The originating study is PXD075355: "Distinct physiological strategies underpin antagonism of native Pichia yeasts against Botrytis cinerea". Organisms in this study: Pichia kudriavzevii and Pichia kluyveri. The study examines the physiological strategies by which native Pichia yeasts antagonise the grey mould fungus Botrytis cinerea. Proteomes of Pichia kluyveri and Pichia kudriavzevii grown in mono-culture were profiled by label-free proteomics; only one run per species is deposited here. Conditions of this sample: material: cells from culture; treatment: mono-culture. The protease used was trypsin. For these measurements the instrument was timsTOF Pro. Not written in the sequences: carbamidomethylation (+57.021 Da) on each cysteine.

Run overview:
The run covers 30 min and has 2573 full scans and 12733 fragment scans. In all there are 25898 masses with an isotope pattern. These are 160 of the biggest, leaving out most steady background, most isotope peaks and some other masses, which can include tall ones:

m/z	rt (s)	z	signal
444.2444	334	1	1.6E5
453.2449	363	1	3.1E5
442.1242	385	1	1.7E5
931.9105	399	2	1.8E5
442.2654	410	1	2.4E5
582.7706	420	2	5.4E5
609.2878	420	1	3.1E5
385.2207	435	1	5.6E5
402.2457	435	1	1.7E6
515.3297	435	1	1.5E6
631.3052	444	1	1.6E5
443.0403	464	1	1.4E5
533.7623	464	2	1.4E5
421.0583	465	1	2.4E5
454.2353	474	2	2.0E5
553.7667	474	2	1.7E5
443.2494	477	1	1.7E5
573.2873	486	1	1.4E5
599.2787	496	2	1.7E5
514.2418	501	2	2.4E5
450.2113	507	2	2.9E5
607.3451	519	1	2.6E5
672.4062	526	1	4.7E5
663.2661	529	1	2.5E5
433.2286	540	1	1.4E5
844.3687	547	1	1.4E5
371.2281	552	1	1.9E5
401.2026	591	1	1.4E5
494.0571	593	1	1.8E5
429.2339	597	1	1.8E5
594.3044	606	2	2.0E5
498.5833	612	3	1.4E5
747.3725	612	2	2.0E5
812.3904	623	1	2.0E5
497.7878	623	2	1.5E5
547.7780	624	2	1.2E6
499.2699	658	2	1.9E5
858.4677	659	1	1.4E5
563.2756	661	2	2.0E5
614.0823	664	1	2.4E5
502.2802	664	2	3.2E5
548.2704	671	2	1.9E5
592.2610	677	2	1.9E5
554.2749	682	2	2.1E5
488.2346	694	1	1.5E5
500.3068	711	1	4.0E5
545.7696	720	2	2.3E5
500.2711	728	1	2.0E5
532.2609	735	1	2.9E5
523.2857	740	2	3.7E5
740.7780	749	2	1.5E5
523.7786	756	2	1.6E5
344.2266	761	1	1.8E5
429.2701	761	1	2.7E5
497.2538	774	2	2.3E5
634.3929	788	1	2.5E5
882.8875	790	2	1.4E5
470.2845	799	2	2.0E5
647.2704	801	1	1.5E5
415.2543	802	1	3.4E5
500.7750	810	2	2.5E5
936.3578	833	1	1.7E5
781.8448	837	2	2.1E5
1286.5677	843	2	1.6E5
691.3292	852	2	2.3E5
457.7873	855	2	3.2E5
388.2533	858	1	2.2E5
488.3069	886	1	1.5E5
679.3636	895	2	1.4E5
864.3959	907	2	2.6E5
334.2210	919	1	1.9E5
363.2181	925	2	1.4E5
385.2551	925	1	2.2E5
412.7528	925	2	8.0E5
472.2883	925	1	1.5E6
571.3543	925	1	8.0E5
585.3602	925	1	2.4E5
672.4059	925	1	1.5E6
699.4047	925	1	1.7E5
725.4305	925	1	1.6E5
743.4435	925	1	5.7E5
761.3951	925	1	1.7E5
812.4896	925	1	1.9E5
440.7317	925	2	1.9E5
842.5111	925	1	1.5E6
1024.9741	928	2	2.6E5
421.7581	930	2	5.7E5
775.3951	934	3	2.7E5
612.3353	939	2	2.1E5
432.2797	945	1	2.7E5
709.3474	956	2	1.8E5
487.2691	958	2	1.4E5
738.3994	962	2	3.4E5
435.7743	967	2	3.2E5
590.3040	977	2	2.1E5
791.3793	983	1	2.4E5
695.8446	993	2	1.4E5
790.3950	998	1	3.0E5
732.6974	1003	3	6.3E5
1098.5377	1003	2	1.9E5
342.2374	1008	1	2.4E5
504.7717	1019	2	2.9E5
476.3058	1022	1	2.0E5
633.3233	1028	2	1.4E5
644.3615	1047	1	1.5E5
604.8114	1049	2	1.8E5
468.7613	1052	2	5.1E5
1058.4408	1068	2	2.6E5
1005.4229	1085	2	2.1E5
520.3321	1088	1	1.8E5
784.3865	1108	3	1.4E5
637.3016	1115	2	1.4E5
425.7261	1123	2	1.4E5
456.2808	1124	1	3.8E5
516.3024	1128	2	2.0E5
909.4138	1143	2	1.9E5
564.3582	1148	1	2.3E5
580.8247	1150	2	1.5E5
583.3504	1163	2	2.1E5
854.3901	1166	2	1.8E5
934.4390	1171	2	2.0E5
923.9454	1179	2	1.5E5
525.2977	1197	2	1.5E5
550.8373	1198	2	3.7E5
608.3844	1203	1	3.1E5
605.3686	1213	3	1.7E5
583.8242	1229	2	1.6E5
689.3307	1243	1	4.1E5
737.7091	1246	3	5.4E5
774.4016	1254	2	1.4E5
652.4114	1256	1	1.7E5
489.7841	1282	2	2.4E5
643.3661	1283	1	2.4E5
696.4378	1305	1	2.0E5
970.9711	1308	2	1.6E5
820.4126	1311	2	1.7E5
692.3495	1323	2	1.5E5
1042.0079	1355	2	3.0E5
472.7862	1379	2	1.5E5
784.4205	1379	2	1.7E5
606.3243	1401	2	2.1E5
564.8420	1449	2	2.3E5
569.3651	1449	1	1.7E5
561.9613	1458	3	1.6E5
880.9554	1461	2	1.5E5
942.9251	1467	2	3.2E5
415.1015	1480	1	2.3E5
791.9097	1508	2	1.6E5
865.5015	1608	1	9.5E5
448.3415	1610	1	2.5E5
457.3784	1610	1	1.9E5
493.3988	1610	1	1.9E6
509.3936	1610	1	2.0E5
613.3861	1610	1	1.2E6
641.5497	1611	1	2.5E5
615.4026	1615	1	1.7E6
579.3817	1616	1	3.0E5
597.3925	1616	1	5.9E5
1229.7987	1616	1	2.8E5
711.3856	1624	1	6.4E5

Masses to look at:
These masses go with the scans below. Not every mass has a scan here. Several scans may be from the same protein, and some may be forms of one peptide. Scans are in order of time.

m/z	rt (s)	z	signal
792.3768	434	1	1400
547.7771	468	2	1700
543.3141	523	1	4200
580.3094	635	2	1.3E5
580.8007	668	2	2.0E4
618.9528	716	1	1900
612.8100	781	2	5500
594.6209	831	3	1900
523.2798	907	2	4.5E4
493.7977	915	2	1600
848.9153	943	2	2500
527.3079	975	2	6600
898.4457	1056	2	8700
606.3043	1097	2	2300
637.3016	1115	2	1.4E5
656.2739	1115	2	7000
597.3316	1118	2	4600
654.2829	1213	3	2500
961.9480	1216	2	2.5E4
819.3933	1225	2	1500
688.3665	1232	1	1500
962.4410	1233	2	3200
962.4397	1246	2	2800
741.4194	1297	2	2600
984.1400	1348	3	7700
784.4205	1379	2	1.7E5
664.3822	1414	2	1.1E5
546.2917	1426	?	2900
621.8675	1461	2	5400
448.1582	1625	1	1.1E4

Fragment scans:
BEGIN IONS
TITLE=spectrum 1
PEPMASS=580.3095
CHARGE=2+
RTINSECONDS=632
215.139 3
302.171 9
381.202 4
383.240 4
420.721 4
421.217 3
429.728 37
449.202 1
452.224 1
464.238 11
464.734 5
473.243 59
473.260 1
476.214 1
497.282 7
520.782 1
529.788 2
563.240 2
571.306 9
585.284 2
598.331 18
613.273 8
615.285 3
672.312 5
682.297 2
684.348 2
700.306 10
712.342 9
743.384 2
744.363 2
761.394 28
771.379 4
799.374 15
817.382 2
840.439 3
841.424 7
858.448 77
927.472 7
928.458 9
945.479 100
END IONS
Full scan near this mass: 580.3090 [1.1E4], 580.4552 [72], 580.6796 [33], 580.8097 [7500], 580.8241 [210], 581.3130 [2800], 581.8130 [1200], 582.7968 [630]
Interpreted peaks:
383.240: y3
497.282: y4
598.331: y5
761.394: y6
381.202: y6^2
858.448: y7
429.728: y7^2
945.479: y8
473.243: y8^2
529.788: y9^2
215.139: b2
302.171: b3
743.384: y6-H2O
744.363: y6-NH3
840.439: y7-H2O
841.424: y7-NH3
420.721: y7-H2O^2
421.217: y7-NH3^2
927.472: y8-H2O
928.458: y8-NH3
464.238: y8-H2O^2
464.734: y8-NH3^2
520.782: y9-H2O^2
571.306: precursor-H2O^2
449.202: int SPYT
452.224: int TNHV
476.214: int PYTN
613.273: int PYTNH
712.342: int PYTNHV
Sequences that fit:
1. TISPYTNHVK | 0.99
From: glucan 1,3-beta-glucosidase (DAPK24_019460, A0AAV5R418)

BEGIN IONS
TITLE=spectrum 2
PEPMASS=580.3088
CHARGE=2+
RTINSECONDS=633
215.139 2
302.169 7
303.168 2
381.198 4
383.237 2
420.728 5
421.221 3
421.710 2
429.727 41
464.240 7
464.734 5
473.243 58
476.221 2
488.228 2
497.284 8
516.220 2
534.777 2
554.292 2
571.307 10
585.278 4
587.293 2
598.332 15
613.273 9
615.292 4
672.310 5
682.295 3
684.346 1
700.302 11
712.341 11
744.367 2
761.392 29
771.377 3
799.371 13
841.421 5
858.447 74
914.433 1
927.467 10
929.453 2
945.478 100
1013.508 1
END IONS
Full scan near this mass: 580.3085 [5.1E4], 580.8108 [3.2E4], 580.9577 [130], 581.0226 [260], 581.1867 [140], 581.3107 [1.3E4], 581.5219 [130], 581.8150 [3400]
Same precursor as scan 1 and at about the same time. Shared peaks include scan 1's y4, y5, y6, y6^2, y7, y7^2, y8 and y8^2.
Interpreted peaks:
383.237: y3
497.284: y4
598.332: y5
761.392: y6
381.198: y6^2
858.447: y7
429.727: y7^2
945.478: y8
473.243: y8^2
215.139: b2
302.169: b3
914.433: b8
1013.508: b9
744.367: y6-NH3
841.421: y7-NH3
420.728: y7-H2O^2
421.221: y7-NH3^2
927.467: y8-H2O
464.240: y8-H2O^2
464.734: y8-NH3^2
571.307: precursor-H2O^2
516.220: int YTNH
613.273: int PYTNH
712.341: int PYTNHV
Sequences that fit:
1. TISPYTNHVK | 0.99
From: glucan 1,3-beta-glucosidase (DAPK24_019460, A0AAV5R418)

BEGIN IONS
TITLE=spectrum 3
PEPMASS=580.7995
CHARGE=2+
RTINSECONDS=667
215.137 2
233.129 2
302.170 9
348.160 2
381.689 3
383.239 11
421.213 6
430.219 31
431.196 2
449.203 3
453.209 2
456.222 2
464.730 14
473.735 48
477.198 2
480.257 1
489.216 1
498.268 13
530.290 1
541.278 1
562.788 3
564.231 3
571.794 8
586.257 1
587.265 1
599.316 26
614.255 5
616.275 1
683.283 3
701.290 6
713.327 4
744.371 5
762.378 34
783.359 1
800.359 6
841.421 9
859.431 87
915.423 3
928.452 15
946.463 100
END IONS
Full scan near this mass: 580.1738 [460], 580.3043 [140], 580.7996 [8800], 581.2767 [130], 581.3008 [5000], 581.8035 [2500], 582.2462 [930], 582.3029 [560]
Compared with scan 1, the neutral mass is about 0.98 Da heavier. The peaks in common include scan 1's b2, b3 and y3. Moved by the same mass, divided by the ion's charge: scan 1's y4 to 498.268, y5 to 599.316, y6 to 762.378, y6^2 to 381.689, y7 to 859.431.
Interpreted peaks:
383.239: y3
498.268: y4
599.316: y5
762.378: y6
381.689: y6^2
859.431: y7
430.219: y7^2
946.463: y8
473.735: y8^2
215.137: b2
302.170: b3
915.423: b8
480.257: y4-H2O
744.371: y6-H2O
841.421: y7-H2O
421.213: y7-H2O^2
928.452: y8-H2O
464.730: y8-H2O^2
449.203: b8-H2O^2
571.794: precursor-H2O^2
453.209: int TN(deam)HV
477.198: int PYTN(deam)
614.255: int PYTN(deam)H
713.327: int PYTN(deam)HV
Sequences that fit:
1. TISPYTN(deam)HVK | 0.99
From: glucan 1,3-beta-glucosidase (DAPK24_019460, A0AAV5R418)

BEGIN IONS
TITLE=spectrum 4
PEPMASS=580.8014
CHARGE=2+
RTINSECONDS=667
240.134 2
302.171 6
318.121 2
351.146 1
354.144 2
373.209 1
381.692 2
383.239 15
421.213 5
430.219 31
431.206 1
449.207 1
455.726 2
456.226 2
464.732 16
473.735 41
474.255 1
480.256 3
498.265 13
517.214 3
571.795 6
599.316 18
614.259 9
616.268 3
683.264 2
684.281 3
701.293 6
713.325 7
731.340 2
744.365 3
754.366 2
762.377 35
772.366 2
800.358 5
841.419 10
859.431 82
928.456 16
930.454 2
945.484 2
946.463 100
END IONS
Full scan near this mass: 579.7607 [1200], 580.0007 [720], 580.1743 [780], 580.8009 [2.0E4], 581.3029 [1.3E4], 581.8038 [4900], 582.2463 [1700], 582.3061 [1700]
The same precursor as scan 3 and at about the same time. Recurring here: scan 3's y4, y5, y6, y6^2, y7, y7^2, y8 and y8^2.
Interpreted peaks:
383.239: y3
498.265: y4
599.316: y5
762.377: y6
381.692: y6^2
859.431: y7
430.219: y7^2
946.463: y8
473.735: y8^2
302.171: b3
480.256: y4-H2O
744.365: y6-H2O
841.419: y7-H2O
421.213: y7-H2O^2
928.456: y8-H2O
464.732: y8-H2O^2
449.207: b8-H2O^2
571.795: precursor-H2O^2
614.259: int PYTN(deam)H
713.325: int PYTN(deam)HV
Sequences that fit:
1. TISPYTN(deam)HVK | 0.99
From: glucan 1,3-beta-glucosidase (DAPK24_019460, A0AAV5R418)

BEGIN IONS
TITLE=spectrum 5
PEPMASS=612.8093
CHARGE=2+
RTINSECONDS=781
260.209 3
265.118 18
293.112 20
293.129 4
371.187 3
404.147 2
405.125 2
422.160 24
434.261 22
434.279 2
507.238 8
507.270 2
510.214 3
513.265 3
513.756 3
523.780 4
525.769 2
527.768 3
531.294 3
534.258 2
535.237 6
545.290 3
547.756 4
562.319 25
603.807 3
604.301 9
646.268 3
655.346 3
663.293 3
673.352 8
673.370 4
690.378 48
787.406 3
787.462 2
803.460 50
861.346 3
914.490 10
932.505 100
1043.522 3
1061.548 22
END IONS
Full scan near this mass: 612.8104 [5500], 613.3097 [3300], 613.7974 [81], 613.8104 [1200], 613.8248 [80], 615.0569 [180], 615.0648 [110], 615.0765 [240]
Interpreted peaks:
434.261: y4
562.319: y5
690.378: y6
803.460: y7
932.505: y8
1061.548: y9
293.112: b2
422.160: b3
535.237: b4
663.293: b5
545.290: y5-NH3
673.352: y6-NH3
914.490: y8-H2O
404.147: b3-H2O
646.268: b5-NH3
265.118: a2
603.807: precursor-H2O^2
604.301: precursor-NH3^2
Sequences that fit:
1. YEELQQSSLK | 0.99
From: Hsp70 family ATPase (DAPK24_038850, A0AAV5R7L8)

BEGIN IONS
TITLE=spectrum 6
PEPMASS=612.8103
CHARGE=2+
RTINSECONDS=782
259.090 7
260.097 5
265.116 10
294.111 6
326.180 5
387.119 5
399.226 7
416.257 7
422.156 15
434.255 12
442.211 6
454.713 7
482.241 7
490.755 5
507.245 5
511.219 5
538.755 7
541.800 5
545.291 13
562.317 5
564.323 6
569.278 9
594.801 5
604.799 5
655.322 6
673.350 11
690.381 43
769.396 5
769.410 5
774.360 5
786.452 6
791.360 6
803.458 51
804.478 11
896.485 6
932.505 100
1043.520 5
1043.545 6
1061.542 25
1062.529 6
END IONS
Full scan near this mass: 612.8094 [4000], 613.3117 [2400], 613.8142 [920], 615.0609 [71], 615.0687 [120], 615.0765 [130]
The same precursor as scan 5 and at about the same time. The peaks in common include that scan's b3, y4, y5, y6, y7, y8 and y9.
Interpreted peaks:
434.255: y4
562.317: y5
690.381: y6
803.458: y7
932.505: y8
1061.542: y9
422.156: b3
791.360: b6
416.257: y4-H2O
545.291: y5-NH3
673.350: y6-NH3
1043.545: y9-H2O
265.116: a2
259.090: int EE
Sequences that fit:
1. YEELQQSSLK | 0.99
From: Hsp70 family ATPase (DAPK24_038850, A0AAV5R7L8)

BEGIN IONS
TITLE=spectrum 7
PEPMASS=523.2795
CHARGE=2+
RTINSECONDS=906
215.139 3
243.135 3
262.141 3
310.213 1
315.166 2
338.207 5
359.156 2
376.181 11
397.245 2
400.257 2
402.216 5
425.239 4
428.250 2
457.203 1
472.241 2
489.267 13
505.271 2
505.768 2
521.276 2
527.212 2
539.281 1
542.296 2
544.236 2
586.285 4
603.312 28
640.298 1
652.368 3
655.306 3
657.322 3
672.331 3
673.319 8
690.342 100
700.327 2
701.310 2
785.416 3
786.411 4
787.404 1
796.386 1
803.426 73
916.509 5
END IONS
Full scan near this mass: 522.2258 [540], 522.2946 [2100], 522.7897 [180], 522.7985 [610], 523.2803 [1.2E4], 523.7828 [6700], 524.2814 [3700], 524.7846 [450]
Interpreted peaks:
262.141: y2
376.181: y3
489.267: y4
603.312: y5
690.342: y6
803.426: y7
402.216: y7^2
916.509: y8
243.135: b2
359.156: y3-NH3
472.241: y4-NH3
586.285: y5-NH3
672.331: y6-H2O
673.319: y6-NH3
785.416: y7-H2O
786.411: y7-NH3
338.207: b3-H2O
425.239: b4-H2O
539.281: b5-H2O
652.368: b6-H2O
215.139: a2
315.166: int LSN
428.250: int LLSN
457.203: int NIND
Sequences that fit:
1. Q(deam)LLSNINDK | 0.99
From: glucan 1,3-beta-glucosidase (DAPK24_019460, A0AAV5R418)

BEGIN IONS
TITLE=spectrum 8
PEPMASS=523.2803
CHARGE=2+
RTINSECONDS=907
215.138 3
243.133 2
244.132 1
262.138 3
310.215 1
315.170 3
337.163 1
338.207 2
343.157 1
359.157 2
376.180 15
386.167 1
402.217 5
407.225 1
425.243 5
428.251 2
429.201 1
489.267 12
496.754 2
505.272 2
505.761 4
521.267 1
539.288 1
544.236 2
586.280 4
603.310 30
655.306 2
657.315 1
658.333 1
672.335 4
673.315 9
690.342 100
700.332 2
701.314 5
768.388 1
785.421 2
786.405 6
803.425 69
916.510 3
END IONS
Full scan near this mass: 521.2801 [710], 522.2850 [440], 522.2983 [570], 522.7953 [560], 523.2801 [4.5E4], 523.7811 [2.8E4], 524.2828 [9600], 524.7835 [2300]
The same precursor as scan 7 and at about the same time. Shared peaks include scan 7's y2, y3, y4, y5, y6, y7, y7^2 and y8.
Interpreted peaks:
262.138: y2
376.180: y3
489.267: y4
603.310: y5
690.342: y6
803.425: y7
402.217: y7^2
916.510: y8
243.133: b2
244.132: y2-H2O
359.157: y3-NH3
586.280: y5-NH3
672.335: y6-H2O
673.315: y6-NH3
337.163: y6-NH3^2
785.421: y7-H2O
786.405: y7-NH3
338.207: b3-H2O
425.243: b4-H2O
215.138: a2
428.251: int LLSN
Sequences that fit:
1. Q(deam)LLSNINDK | 0.99
From: glucan 1,3-beta-glucosidase (DAPK24_019460, A0AAV5R418)

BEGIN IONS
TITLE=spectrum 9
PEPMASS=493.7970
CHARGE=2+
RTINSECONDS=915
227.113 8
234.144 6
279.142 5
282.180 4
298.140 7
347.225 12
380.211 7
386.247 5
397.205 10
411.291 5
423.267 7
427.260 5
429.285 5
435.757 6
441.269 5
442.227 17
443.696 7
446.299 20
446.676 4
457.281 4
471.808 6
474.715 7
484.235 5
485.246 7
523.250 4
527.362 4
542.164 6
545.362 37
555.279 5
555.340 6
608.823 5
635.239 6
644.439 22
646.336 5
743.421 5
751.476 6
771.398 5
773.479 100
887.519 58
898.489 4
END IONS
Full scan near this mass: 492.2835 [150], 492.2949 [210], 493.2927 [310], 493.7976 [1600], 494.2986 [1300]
Interpreted peaks:
234.144: y2
347.225: y3
446.299: y4
545.362: y5
644.439: y6
773.479: y7
887.519: y8
442.227: b4
527.362: y5-H2O
435.757: y8-NH3^2
Sequences that fit:
1. VNEVVVISK | 0.99
From: 5-methyltetrahydropteroyltriglutamate--homocysteine S-methyltransferase (DAPK24_016850, A0AAV5R1I3)

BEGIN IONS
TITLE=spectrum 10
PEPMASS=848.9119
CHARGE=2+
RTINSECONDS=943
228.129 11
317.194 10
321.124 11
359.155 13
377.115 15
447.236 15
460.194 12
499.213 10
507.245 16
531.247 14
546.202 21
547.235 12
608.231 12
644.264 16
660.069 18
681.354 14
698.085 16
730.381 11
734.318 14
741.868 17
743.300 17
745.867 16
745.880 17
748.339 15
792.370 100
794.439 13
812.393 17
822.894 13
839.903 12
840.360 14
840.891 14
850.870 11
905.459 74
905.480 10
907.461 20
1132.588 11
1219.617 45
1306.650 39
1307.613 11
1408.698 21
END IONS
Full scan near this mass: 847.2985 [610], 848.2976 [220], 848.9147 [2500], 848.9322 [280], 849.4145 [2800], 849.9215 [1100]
Interpreted peaks:
1132.588: y10
1219.617: y11
1306.650: y12
792.370: b8
905.459: b9
745.867: y14-H2O^2
547.235: b6-H2O
Sequences that fit:
1. STTTSSNIIDESSNIK | 0.90
From: Reticulon-like protein (DAPK24_005350, A0AAV5QXS0)

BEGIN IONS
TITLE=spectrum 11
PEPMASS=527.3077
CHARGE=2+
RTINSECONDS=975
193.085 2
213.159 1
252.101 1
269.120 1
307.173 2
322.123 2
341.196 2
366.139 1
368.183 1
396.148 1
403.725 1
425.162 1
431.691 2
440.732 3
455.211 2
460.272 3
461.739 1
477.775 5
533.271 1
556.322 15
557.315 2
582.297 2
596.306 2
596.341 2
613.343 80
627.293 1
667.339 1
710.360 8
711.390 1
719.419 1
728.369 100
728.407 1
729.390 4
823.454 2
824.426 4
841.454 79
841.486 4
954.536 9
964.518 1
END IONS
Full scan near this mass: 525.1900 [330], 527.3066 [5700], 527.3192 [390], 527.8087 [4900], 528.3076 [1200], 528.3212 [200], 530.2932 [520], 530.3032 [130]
Interpreted peaks:
556.322: y5
613.343: y6
307.173: y6^2
728.369: y7
841.454: y8
954.536: y9
477.775: y9^2
213.159: b2
710.360: y7-H2O
823.454: y8-H2O
824.426: y8-NH3
Sequences that fit:
1. VLIDGPNVAR | 0.99
From: Ribosomal 60S subunit protein L14B (DAPK24_025630, A0AAV5R552)

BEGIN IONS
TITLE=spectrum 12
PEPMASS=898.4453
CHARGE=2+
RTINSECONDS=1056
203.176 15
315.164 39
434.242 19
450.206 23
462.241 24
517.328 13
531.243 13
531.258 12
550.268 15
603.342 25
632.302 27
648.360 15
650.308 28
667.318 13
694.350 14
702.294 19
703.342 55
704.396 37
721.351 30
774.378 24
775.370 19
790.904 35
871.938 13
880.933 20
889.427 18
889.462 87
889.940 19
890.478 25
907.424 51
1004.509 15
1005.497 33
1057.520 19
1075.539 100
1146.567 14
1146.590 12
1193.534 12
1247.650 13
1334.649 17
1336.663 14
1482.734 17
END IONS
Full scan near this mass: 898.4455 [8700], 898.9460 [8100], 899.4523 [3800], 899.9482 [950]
Interpreted peaks:
603.342: y5
704.396: y6
889.462: y8
1004.509: y9
1075.539: y10
1146.567: y11
1334.649: y13
790.904: y15^2
315.164: b3
462.241: b4
650.308: b6
721.351: b7
907.424: b9
1193.534: b12
1057.520: y10-H2O
531.258: b5-H2O
632.302: b6-H2O
703.342: b7-H2O
774.378: b8-H2O
775.370: b8-NH3
434.242: a4
889.427: precursor-H2O^2
889.940: precursor-NH3^2
Sequences that fit:
1. SQVFSTAADGQTSVEIR | 0.99
From: Hsp70 family ATPase (DAPK24_038850, A0AAV5R7L8)

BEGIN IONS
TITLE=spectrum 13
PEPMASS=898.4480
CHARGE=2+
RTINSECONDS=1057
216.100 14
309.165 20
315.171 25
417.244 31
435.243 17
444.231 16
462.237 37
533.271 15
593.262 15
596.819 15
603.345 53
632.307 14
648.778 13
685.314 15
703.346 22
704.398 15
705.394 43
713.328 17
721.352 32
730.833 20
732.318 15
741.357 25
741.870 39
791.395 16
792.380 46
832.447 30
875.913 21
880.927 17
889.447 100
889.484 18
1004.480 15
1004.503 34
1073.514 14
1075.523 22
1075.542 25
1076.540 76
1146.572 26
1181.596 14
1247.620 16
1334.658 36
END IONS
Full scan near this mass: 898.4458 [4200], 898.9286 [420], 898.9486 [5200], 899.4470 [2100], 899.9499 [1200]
Same precursor as scan 12 and at about the same time. Recurring here: that scan's b4, b7, y5, y6, y9, y10, y11 and y13.
Interpreted peaks:
417.244: y3
603.345: y5
704.398: y6
832.447: y7
889.484: y8
1004.503: y9
1075.542: y10
1146.572: y11
1247.620: y12
1334.658: y13
741.357: y14^2
216.100: b2
315.171: b3
462.237: b4
721.352: b7
792.380: b8
444.231: b4-H2O
632.307: b6-H2O
703.346: b7-H2O
889.447: precursor-H2O^2
Sequences that fit:
1. SQVFSTAADGQTSVEIR | 0.99
From: Hsp70 family ATPase (DAPK24_038850, A0AAV5R7L8)

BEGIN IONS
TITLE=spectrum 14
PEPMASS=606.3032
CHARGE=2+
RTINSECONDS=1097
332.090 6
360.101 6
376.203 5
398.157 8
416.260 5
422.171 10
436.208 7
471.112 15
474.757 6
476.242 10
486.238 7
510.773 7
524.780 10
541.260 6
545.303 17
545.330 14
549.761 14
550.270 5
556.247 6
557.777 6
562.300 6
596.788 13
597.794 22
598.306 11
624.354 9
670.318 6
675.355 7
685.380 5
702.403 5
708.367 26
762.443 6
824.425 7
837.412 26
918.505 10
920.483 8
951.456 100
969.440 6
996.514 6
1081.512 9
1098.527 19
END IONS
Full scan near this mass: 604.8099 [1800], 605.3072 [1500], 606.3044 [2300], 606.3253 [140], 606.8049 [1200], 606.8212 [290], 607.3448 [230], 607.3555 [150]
Interpreted peaks:
416.260: y3
545.303: y4
708.367: y5
837.412: y6
951.456: y7
1098.527: y8
549.761: y8^2
1081.512: y8-NH3
541.260: y8-NH3^2
486.238: b4-H2O
597.794: precursor-NH3^2
Sequences that fit:
1. LFNEYEQLR | 0.95
From: Protein transport protein BOS1 (DAPK24_011140, A0AAV5R1L7)

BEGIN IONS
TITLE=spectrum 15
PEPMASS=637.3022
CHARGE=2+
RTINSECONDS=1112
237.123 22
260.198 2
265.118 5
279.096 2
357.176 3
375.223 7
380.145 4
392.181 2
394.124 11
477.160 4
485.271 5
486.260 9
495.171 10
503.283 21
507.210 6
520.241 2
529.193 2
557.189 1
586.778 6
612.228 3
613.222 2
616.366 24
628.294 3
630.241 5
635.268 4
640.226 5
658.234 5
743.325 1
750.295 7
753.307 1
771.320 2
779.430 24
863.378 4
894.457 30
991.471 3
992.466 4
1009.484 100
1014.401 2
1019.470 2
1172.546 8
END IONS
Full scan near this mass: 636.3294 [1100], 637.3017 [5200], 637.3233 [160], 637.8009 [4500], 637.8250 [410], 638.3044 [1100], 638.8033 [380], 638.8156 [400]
Interpreted peaks:
260.198: y2
375.223: y3
503.283: y4
616.366: y5
779.430: y6
894.457: y7
1009.484: y8
1172.546: y9
586.778: y9^2
265.118: b2
380.145: b3
495.171: b4
658.234: b5
771.320: b6
1014.401: b8
485.271: y4-H2O
486.260: y4-NH3
991.471: y8-H2O
992.466: y8-NH3
477.160: b4-H2O
640.226: b5-H2O
753.307: b6-H2O
237.123: a2
630.241: a5
743.325: a6
628.294: precursor-H2O^2
279.096: int YD
357.176: int IQD
392.181: int DYI
394.124: int YDD
507.210: int DDYI
520.241: int DYIQ
557.189: int YDDY
Sequences that fit:
1. TYDDYIQDLK | 0.99
From: glucan 1,3-beta-glucosidase (DAPK24_019460, A0AAV5R418)

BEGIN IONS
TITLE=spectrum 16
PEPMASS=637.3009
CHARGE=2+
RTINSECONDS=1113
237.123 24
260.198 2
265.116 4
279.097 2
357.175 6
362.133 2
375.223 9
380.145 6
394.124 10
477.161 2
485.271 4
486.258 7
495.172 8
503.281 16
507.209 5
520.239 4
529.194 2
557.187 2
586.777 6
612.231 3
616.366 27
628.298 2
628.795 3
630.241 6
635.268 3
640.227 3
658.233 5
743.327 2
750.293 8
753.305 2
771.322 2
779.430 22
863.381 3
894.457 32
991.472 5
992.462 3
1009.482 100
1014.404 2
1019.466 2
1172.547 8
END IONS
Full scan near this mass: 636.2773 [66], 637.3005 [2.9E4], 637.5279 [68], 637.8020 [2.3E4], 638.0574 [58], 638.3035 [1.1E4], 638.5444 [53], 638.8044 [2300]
Same precursor as scan 15 and at about the same time. Recurring here: that scan's y3, y4, y5, y6, y7, y8, y9 and y9^2.
Interpreted peaks:
260.198: y2
375.223: y3
503.281: y4
616.366: y5
779.430: y6
894.457: y7
1009.482: y8
1172.547: y9
586.777: y9^2
265.116: b2
380.145: b3
495.172: b4
658.233: b5
771.322: b6
1014.404: b8
485.271: y4-H2O
486.258: y4-NH3
991.472: y8-H2O
992.462: y8-NH3
362.133: b3-H2O
477.161: b4-H2O
640.227: b5-H2O
753.305: b6-H2O
237.123: a2
630.241: a5
743.327: a6
628.298: precursor-H2O^2
279.097: int YD
357.175: int IQD
394.124: int YDD
507.209: int DDYI
520.239: int DYIQ
557.187: int YDDY
628.795: precursor-H2O^2+i
Sequences that fit:
1. TYDDYIQDLK | 0.99
From: glucan 1,3-beta-glucosidase (DAPK24_019460, A0AAV5R418)

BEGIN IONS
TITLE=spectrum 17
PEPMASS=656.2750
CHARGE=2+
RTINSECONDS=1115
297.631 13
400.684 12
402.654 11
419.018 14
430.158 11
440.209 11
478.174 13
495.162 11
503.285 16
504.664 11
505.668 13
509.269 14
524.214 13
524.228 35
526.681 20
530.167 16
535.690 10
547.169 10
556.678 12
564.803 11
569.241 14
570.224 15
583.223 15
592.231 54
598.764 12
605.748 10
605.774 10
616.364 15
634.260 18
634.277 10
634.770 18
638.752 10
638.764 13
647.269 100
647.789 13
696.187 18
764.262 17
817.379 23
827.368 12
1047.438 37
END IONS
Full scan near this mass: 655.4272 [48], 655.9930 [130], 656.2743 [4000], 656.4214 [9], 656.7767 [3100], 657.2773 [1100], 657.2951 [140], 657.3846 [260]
Interpreted peaks: no assignments
Sequences that fit: no confident match

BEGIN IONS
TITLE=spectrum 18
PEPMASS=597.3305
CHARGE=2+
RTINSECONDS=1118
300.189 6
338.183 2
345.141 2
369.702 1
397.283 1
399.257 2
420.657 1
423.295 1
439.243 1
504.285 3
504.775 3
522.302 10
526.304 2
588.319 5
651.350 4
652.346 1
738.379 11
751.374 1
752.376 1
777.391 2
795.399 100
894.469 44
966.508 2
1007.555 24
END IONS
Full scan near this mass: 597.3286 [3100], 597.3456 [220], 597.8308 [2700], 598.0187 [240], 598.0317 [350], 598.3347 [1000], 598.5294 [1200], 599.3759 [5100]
Interpreted peaks:
338.183: y2
522.302: y4
651.350: y5
738.379: y6
795.399: y7
894.469: y8
1007.555: y9
504.285: y9^2
300.189: b3
399.257: b4
777.391: y7-H2O
588.319: precursor-H2O^2
345.141: int GSEA
Sequences that fit:
1. SVLVGSEALYR | 0.99
From: glucan 1,3-beta-glucosidase (DAPK24_019460, A0AAV5R418)

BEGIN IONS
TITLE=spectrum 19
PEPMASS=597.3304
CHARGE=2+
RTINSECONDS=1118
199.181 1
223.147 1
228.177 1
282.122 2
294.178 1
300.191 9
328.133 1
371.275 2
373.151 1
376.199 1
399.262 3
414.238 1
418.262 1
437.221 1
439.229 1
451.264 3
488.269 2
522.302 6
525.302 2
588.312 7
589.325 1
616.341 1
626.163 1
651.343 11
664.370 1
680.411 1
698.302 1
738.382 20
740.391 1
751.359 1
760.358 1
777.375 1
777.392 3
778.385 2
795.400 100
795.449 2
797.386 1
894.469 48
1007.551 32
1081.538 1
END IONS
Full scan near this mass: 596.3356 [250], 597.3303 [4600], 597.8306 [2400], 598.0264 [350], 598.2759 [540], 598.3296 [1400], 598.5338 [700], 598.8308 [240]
Same precursor as scan 18 and at about the same time. Shared peaks include that scan's b3, b4, y4, y5, y6, y7, y8 and y9.
Interpreted peaks:
451.264: y3
522.302: y4
651.343: y5
738.382: y6
795.400: y7
894.469: y8
1007.551: y9
300.191: b3
399.262: b4
777.392: y7-H2O
439.229: y8-NH3^2
525.302: b6-H2O
Sequences that fit:
1. SVLVGSEALYR | 0.99
From: glucan 1,3-beta-glucosidase (DAPK24_019460, A0AAV5R418)

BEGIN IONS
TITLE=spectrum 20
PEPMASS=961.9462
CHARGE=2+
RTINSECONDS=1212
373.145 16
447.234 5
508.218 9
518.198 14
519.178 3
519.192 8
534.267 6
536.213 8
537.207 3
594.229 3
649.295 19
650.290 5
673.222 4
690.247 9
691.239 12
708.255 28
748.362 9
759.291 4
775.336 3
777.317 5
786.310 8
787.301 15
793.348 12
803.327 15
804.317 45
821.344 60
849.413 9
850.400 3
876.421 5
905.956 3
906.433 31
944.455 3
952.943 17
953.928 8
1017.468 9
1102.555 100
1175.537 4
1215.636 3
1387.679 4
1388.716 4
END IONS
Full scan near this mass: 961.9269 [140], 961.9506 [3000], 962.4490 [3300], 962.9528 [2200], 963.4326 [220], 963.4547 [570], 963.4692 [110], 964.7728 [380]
Interpreted peaks:
447.234: y3
534.267: y4
649.295: y5
748.362: y6
849.413: y7
906.433: y8
1102.555: y10
1215.636: y11
1387.679: y13
876.421: y16^2
373.145: b4
536.213: b5
708.255: b7
821.344: b8
1017.468: b10
1175.537: b12
518.198: b5-H2O
519.178: b5-NH3
690.247: b7-H2O
691.239: b7-NH3
803.327: b8-H2O
804.317: b8-NH3
508.218: a5
793.348: a8
952.943: precursor-H2O^2
Sequences that fit:
1. NGNSYGDIPVGTVDSWNK | 0.99
From: glucan 1,3-beta-glucosidase (DAPK24_019460, A0AAV5R418)

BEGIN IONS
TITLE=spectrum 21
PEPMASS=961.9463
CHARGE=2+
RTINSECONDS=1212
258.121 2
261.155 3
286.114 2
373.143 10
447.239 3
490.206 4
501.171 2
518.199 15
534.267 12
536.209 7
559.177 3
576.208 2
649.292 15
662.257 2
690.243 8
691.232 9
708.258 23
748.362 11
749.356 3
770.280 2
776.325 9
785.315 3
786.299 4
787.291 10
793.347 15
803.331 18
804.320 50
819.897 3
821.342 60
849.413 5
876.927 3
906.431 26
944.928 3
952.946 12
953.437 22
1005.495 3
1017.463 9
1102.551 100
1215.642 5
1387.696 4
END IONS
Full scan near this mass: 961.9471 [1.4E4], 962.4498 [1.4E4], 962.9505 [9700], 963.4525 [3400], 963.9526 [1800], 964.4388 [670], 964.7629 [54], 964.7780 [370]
The same precursor as scan 20 and at about the same time. Shared peaks include scan 20's y4, y5, y6, y7, y8, y10, y11 and y13.
Interpreted peaks:
261.155: y2
447.239: y3
534.267: y4
649.292: y5
748.362: y6
849.413: y7
906.431: y8
1005.495: y9
1102.551: y10
1215.642: y11
1387.696: y13
286.114: b3
373.143: b4
536.209: b5
708.258: b7
821.342: b8
1017.463: b10
518.199: b5-H2O
576.208: b6-NH3
690.243: b7-H2O
691.232: b7-NH3
803.331: b8-H2O
804.320: b8-NH3
258.121: a3
793.347: a8
952.946: precursor-H2O^2
953.437: precursor-NH3^2
Sequences that fit:
1. NGNSYGDIPVGTVDSWNK | 0.99
From: glucan 1,3-beta-glucosidase (DAPK24_019460, A0AAV5R418)

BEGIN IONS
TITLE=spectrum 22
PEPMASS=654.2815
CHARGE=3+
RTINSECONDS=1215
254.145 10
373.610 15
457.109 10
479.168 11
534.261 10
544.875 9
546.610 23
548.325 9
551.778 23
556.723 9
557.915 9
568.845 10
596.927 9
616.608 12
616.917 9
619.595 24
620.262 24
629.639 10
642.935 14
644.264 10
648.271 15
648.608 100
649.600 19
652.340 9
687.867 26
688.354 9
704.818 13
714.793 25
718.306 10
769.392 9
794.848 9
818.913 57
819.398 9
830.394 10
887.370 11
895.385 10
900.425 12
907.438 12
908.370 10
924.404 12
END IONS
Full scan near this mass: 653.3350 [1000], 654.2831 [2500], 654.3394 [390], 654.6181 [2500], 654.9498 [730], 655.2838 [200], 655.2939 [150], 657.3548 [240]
Interpreted peaks:
534.261: y4
551.778: y10^2
794.848: y14^2
895.385: y16^2
704.818: y13-NH3^2
648.271: precursor-H2O^3
648.608: precursor-NH3^3
Sequences that fit:
1. NGNSYGDIPVGTVDSWNK + a calcium ion in place of two protons (+37.947 Da) (site open) | 0.35
From: glucan 1,3-beta-glucosidase (DAPK24_019460, A0AAV5R418), if the peptide is right

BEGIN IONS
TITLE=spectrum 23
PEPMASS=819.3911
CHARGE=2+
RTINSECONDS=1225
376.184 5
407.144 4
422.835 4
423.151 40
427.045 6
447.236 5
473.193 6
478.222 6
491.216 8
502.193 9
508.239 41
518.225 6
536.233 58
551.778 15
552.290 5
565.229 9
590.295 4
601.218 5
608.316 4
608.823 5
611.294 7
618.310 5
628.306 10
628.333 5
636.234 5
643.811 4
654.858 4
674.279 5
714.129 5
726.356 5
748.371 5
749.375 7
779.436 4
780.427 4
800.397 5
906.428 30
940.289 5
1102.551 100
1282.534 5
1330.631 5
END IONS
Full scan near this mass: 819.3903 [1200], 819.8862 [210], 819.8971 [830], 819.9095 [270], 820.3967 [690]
Compared with scan 20, the neutral mass is about 285.11 Da lighter. Shared peaks include that scan's y3, y8 and y10. Shifted by that mass: that scan's b7 to 423.151 (b4 here), b8 to 536.233 (b5 here).
Interpreted peaks:
447.236: y3
906.428: y8
1102.551: y10
551.778: y10^2
608.316: y11^2
423.151: b4
536.233: b5
518.225: b5-H2O
508.239: a5
608.823: y11^2+i
Sequences that fit:
1. SYGDIPVGTVDSWNK | 0.90
From: glucan 1,3-beta-glucosidase (DAPK24_019460, A0AAV5R418)

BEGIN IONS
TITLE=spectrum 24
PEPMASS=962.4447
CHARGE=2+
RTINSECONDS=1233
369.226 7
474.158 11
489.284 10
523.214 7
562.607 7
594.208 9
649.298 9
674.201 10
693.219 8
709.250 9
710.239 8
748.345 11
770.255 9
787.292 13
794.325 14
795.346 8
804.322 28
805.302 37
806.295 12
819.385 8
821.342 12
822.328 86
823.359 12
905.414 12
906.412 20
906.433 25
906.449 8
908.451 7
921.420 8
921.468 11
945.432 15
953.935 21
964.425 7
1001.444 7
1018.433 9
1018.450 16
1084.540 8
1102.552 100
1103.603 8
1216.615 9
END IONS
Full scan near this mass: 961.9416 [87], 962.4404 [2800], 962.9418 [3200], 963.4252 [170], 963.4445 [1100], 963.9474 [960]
Against scan 21, the neutral mass is about 1.00 Da heavier. The peaks in common include that scan's y5, y8 and y10. Shifted by that mass: scan 21's b7 to 709.250, b8 to 822.328, b10 to 1018.450.
Interpreted peaks:
649.298: y5
906.433: y8
1102.552: y10
819.385: y15^2
594.208: b6
709.250: b7
822.328: b8
1018.450: b10
1084.540: y10-H2O
804.322: b8-H2O
805.302: b8-NH3
953.935: precursor-NH3^2
Sequences that fit:
1. N(deam)GNSYGDIPVGTVDSWNK | 0.55
2. NGN(deam)SYGDIPVGTVDSWNK | 0.20
Positional isomers that this scan does not fully resolve.
From: glucan 1,3-beta-glucosidase (DAPK24_019460, A0AAV5R418), if the peptide is right

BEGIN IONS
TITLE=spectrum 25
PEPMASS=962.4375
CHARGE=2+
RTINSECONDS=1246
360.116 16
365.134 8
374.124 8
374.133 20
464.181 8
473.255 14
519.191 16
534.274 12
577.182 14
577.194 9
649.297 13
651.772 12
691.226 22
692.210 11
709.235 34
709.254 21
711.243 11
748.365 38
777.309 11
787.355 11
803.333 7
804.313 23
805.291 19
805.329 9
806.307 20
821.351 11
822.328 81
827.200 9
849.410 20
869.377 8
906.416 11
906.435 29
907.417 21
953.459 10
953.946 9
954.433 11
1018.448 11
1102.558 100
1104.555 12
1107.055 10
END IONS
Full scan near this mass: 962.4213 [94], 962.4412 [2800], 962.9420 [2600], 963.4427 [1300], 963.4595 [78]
Against scan 21, this peptide measures about 0.98 Da heavier. Shared peaks include that scan's y4, y5, y6, y7, y8 and y10. Moved by the same mass: scan 21's b4 to 374.133, b7 to 709.235, b8 to 822.328, b10 to 1018.448.
Interpreted peaks:
534.274: y4
649.297: y5
748.365: y6
849.410: y7
906.435: y8
1102.558: y10
374.133: b4
709.235: b7
822.328: b8
1018.448: b10
519.191: b5-H2O
577.194: b6-NH3
691.226: b7-H2O
692.210: b7-NH3
804.313: b8-H2O
805.291: b8-NH3
Sequences that fit:
1. N(deam)GNSYGDIPVGTVDSWNK | 0.75
2. NGN(deam)SYGDIPVGTVDSWNK | 0.10
Positional isomers that this scan does not fully resolve.
From: glucan 1,3-beta-glucosidase (DAPK24_019460, A0AAV5R418)

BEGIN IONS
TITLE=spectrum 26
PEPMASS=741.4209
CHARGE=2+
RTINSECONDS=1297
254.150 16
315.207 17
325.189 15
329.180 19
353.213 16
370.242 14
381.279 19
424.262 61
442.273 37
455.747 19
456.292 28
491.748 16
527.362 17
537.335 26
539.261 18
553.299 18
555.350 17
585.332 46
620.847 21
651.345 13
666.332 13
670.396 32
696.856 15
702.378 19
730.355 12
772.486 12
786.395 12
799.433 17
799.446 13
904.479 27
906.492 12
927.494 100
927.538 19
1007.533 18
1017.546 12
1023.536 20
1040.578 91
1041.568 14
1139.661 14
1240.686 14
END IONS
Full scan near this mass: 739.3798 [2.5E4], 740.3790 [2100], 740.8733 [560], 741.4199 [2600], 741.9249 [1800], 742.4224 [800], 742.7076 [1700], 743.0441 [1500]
Interpreted peaks:
456.292: y4
585.332: y5
799.433: y7
927.494: y8
1040.578: y9
1139.661: y10
1240.686: y11
620.847: y11^2
442.273: b5
555.350: b6
1023.536: y9-NH3
325.189: b4-H2O
424.262: b5-H2O
537.335: b6-H2O
Sequences that fit:
1. AGITVIQVDEPAIR | 0.99
From: 5-methyltetrahydropteroyltriglutamate--homocysteine S-methyltransferase (DAPK24_016850, A0AAV5R1I3)

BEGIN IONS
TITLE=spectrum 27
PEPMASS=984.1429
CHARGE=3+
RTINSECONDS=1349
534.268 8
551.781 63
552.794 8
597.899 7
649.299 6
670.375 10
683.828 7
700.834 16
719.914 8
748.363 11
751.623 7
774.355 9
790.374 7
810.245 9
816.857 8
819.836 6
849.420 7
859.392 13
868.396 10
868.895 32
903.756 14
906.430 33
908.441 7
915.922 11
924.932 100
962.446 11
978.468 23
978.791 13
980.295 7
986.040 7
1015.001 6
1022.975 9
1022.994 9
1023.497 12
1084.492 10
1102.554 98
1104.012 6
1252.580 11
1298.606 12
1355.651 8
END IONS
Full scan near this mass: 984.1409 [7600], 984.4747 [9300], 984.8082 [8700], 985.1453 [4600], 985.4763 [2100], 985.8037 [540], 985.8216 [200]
Interpreted peaks:
534.268: y4
649.299: y5
748.363: y6
849.420: y7
906.430: y8
1102.554: y10
551.781: y10^2
962.446: y18^2
859.392: b16-NH3^2
915.922: b17-NH3^2
Sequences that fit:
1. QLLSNINDKN(deam)GNSYGDIPVGTVDSWNK selected as M+1 | 0.35
2. QLLSN(deam)INDKNGNSYGDIPVGTVDSWNK selected as M+1 | 0.30
3. Q(deam)LLSNINDKNGNSYGDIPVGTVDSWNK selected as M+1 | 0.10
4. QLLSNINDKNGN(deam)SYGDIPVGTVDSWNK selected as M+1 | 0.10
From: glucan 1,3-beta-glucosidase (DAPK24_019460, A0AAV5R418)

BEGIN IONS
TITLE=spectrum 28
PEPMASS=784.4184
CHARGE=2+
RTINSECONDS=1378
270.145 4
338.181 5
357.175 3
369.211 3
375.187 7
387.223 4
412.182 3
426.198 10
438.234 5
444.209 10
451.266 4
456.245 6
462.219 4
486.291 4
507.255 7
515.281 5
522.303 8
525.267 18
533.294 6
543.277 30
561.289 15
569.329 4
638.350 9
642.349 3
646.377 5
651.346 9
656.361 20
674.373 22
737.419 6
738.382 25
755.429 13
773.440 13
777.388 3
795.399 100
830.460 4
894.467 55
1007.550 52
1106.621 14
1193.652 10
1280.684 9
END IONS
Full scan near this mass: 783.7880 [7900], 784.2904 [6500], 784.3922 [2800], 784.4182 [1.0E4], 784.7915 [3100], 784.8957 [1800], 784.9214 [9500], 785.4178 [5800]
Compared with scan 18, this peptide measures about 374.18 Da heavier. The peaks in common include that scan's y2, y4, y5, y6, y7, y8 and y9. Moved by the same mass: that scan's b3 to 674.373 (b7 here), b4 to 773.440 (b8 here).
Interpreted peaks:
338.181: y2
451.266: y3
522.303: y4
651.346: y5
738.382: y6
795.399: y7
894.467: y8
1007.550: y9
1106.621: y10
1193.652: y11
1280.684: y12
375.187: b4
462.219: b5
561.289: b6
674.373: b7
773.440: b8
830.460: b9
777.388: y7-H2O
270.145: b3-H2O
357.175: b4-H2O
444.209: b5-H2O
543.277: b6-H2O
656.361: b7-H2O
755.429: b8-H2O
533.294: a6
646.377: a7
387.223: int ISSV
Sequences that fit:
1. SSISSVLVGSEALYR | 0.99
From: glucan 1,3-beta-glucosidase (DAPK24_019460, A0AAV5R418)

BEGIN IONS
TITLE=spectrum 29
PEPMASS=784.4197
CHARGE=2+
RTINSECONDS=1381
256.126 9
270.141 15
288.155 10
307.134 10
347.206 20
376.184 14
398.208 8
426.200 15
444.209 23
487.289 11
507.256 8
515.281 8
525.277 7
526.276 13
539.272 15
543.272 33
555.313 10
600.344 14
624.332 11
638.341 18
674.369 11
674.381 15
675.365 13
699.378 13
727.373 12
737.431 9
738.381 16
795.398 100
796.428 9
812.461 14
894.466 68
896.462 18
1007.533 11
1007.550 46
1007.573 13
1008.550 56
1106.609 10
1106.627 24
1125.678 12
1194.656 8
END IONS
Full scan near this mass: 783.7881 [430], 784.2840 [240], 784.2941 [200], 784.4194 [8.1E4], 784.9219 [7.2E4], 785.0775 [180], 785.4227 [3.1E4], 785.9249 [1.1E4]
Same precursor as scan 28 and at about the same time. Shared peaks include that scan's b7, y6, y7, y8, y9 and y10.
Interpreted peaks:
738.381: y6
795.398: y7
894.466: y8
1007.550: y9
1106.627: y10
288.155: b3
674.369: b7
270.141: b3-H2O
444.209: b5-H2O
543.272: b6-H2O
1008.550: y9+i
Sequences that fit:
1. SSISSVLVGSEALYR | 0.90
From: glucan 1,3-beta-glucosidase (DAPK24_019460, A0AAV5R418)

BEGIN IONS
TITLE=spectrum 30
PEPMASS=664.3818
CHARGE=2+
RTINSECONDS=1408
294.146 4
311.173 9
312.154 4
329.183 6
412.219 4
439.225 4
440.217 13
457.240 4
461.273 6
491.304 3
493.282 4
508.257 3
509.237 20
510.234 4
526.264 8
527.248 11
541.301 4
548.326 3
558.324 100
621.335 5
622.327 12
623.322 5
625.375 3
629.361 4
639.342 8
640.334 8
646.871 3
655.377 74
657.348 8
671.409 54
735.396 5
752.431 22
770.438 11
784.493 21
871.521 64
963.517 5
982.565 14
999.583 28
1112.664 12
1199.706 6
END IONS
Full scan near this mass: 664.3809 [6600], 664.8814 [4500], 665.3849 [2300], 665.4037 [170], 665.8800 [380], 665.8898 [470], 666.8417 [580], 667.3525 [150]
Interpreted peaks:
461.273: y4
558.324: y5
671.409: y6
784.493: y7
871.521: y8
999.583: y9
1112.664: y10
1199.706: y11
329.183: b3
457.240: b4
657.348: b6
770.438: b7
541.301: y5-NH3
982.565: y9-NH3
548.326: y10-NH3^2
311.173: b3-H2O
312.154: b3-NH3
439.225: b4-H2O
440.217: b4-NH3
526.264: b5-H2O
527.248: b5-NH3
639.342: b6-H2O
640.334: b6-NH3
752.431: b7-H2O
963.517: b9-H2O
629.361: a6
655.377: precursor-H2O^2
412.219: int PNLS
Sequences that fit:
1. QSLQSLLPNLSK | 0.99
From: glucan 1,3-beta-glucosidase (DAPK24_019460, A0AAV5R418)

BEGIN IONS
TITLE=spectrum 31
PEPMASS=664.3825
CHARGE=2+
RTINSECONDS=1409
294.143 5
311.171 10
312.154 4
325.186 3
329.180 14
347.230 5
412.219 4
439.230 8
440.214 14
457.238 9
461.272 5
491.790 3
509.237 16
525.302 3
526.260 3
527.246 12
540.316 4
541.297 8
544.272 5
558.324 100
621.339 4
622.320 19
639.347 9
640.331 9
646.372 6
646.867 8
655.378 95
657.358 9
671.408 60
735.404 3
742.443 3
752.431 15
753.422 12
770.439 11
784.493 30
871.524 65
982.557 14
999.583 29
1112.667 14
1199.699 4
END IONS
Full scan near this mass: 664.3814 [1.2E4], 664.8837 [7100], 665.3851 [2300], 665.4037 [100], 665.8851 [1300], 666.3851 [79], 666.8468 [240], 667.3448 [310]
Same precursor as scan 30 and at about the same time. The peaks in common include that scan's y4, y5, y6, y7, y8, y9, y10 and y11.
Interpreted peaks:
347.230: y3
461.272: y4
558.324: y5
671.408: y6
784.493: y7
871.524: y8
999.583: y9
1112.667: y10
1199.699: y11
329.180: b3
457.238: b4
544.272: b5
657.358: b6
770.439: b7
540.316: y5-H2O
541.297: y5-NH3
982.557: y9-NH3
311.171: b3-H2O
312.154: b3-NH3
439.230: b4-H2O
440.214: b4-NH3
526.260: b5-H2O
527.246: b5-NH3
639.347: b6-H2O
640.331: b6-NH3
752.431: b7-H2O
742.443: a7
655.378: precursor-H2O^2
325.186: int LPN
412.219: int PNLS
Sequences that fit:
1. QSLQSLLPNLSK | 0.99
From: glucan 1,3-beta-glucosidase (DAPK24_019460, A0AAV5R418)

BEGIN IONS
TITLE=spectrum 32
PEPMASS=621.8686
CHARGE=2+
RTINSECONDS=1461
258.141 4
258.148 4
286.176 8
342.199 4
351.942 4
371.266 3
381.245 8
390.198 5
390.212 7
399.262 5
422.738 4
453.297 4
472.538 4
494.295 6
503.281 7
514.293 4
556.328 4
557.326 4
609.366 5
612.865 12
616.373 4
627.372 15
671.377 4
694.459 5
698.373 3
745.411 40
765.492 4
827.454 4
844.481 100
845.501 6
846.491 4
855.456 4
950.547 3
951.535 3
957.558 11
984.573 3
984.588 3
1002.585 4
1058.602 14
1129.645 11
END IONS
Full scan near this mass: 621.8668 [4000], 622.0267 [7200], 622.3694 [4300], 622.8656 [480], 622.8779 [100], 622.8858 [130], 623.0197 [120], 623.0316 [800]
Interpreted peaks:
390.198: y3
503.281: y4
616.373: y5
745.411: y6
844.481: y7
422.738: y7^2
957.558: y8
1058.602: y9
1129.645: y10
286.176: b3
399.262: b4
627.372: b6
258.148: y2-NH3
827.454: y7-NH3
556.328: y10-H2O^2
381.245: b4-H2O
609.366: b6-H2O
950.547: b9-H2O
371.266: a4
612.865: precursor-H2O^2
342.199: int IVE
Sequences that fit:
1. LATIVEIIDQK | 0.99
From: Ribosomal 60S subunit protein L14B (DAPK24_025630, A0AAV5R552)

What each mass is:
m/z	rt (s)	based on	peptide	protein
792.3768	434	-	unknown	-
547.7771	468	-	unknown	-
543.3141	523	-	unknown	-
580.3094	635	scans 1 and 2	TISPYTNHVK	glucan 1,3-beta-glucosidase (A0AAV5R418)
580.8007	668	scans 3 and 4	TISPYTN(deam)HVK	glucan 1,3-beta-glucosidase (A0AAV5R418)
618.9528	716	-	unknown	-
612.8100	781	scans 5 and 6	YEELQQSSLK	Hsp70 family ATPase (A0AAV5R7L8)
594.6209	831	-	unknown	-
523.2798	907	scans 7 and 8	Q(deam)LLSNINDK	glucan 1,3-beta-glucosidase (A0AAV5R418)
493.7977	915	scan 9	VNEVVVISK	5-methyltetrahydropteroyltriglutamate--homocysteine S-methyltransferase (A0AAV5R1I3)
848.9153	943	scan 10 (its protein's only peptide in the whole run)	STTTSSNIIDESSNIK	Reticulon-like protein (A0AAV5QXS0) (rests on one peptide)
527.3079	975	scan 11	VLIDGPNVAR	Ribosomal 60S subunit protein L14B (A0AAV5R552)
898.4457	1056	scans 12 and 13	SQVFSTAADGQTSVEIR	Hsp70 family ATPase (A0AAV5R7L8)
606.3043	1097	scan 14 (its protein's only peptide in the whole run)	LFNEYEQLR	Protein transport protein BOS1 (A0AAV5R1L7) (rests on one peptide)
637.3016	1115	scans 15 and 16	TYDDYIQDLK	glucan 1,3-beta-glucosidase (A0AAV5R418)
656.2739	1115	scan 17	unknown	-
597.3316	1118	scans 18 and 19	SVLVGSEALYR	glucan 1,3-beta-glucosidase (A0AAV5R418)
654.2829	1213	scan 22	NGNSYGDIPVGTVDSWNK and a calcium ion in place of two protons (+37.947 Da), position not fixed by the fragments (only a guess)	glucan 1,3-beta-glucosidase (A0AAV5R418), if the peptide is right
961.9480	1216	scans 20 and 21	NGNSYGDIPVGTVDSWNK	glucan 1,3-beta-glucosidase (A0AAV5R418)
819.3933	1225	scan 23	SYGDIPVGTVDSWNK	glucan 1,3-beta-glucosidase (A0AAV5R418)
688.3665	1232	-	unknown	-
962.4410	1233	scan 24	N(deam)GNSYGDIPVGTVDSWNK (uncertain)	glucan 1,3-beta-glucosidase (A0AAV5R418), if the peptide is right
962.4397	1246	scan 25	N(deam)GNSYGDIPVGTVDSWNK (site uncertain)	glucan 1,3-beta-glucosidase (A0AAV5R418)
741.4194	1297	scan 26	AGITVIQVDEPAIR	5-methyltetrahydropteroyltriglutamate--homocysteine S-methyltransferase (A0AAV5R1I3)
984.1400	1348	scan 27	QLLSNINDKN(deam)GNSYGDIPVGTVDSWNK selected as M+1 (uncertain)	glucan 1,3-beta-glucosidase (A0AAV5R418)
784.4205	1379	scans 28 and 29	SSISSVLVGSEALYR	glucan 1,3-beta-glucosidase (A0AAV5R418)
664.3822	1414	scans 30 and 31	QSLQSLLPNLSK	glucan 1,3-beta-glucosidase (A0AAV5R418)
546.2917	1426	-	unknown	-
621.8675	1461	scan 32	LATIVEIIDQK	Ribosomal 60S subunit protein L14B (A0AAV5R552)
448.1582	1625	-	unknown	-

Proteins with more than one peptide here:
- Scans 1, 2, 3, 4, 7, 8, 15, 16, 18, 19, 20, 21, 23, 25, 27, 28, 29, 30 and 31: 9 peptides of glucan 1,3-beta-glucosidase (DAPK24_019460, A0AAV5R418). These scans cover residues 40-59, 100-126 and 143-169 of its 309 residues. Scans 22 and 24 may belong here too.
- Scans 5, 6, 12 and 13: 2 peptides of Hsp70 family ATPase (DAPK24_038850, A0AAV5R7L8). These scans cover residues 443-459 and 614-623 of its 646 residues.
- Scans 9 and 26: 2 peptides of 5-methyltetrahydropteroyltriglutamate--homocysteine S-methyltransferase (DAPK24_016850, A0AAV5R1I3). These scans cover residues 365-373 and 606-619 of its 769 residues.
- Scans 11 and 32: 2 peptides of Ribosomal 60S subunit protein L14B (DAPK24_025630, A0AAV5R552). These scans cover residues 27-37 and 39-48 of its 132 residues.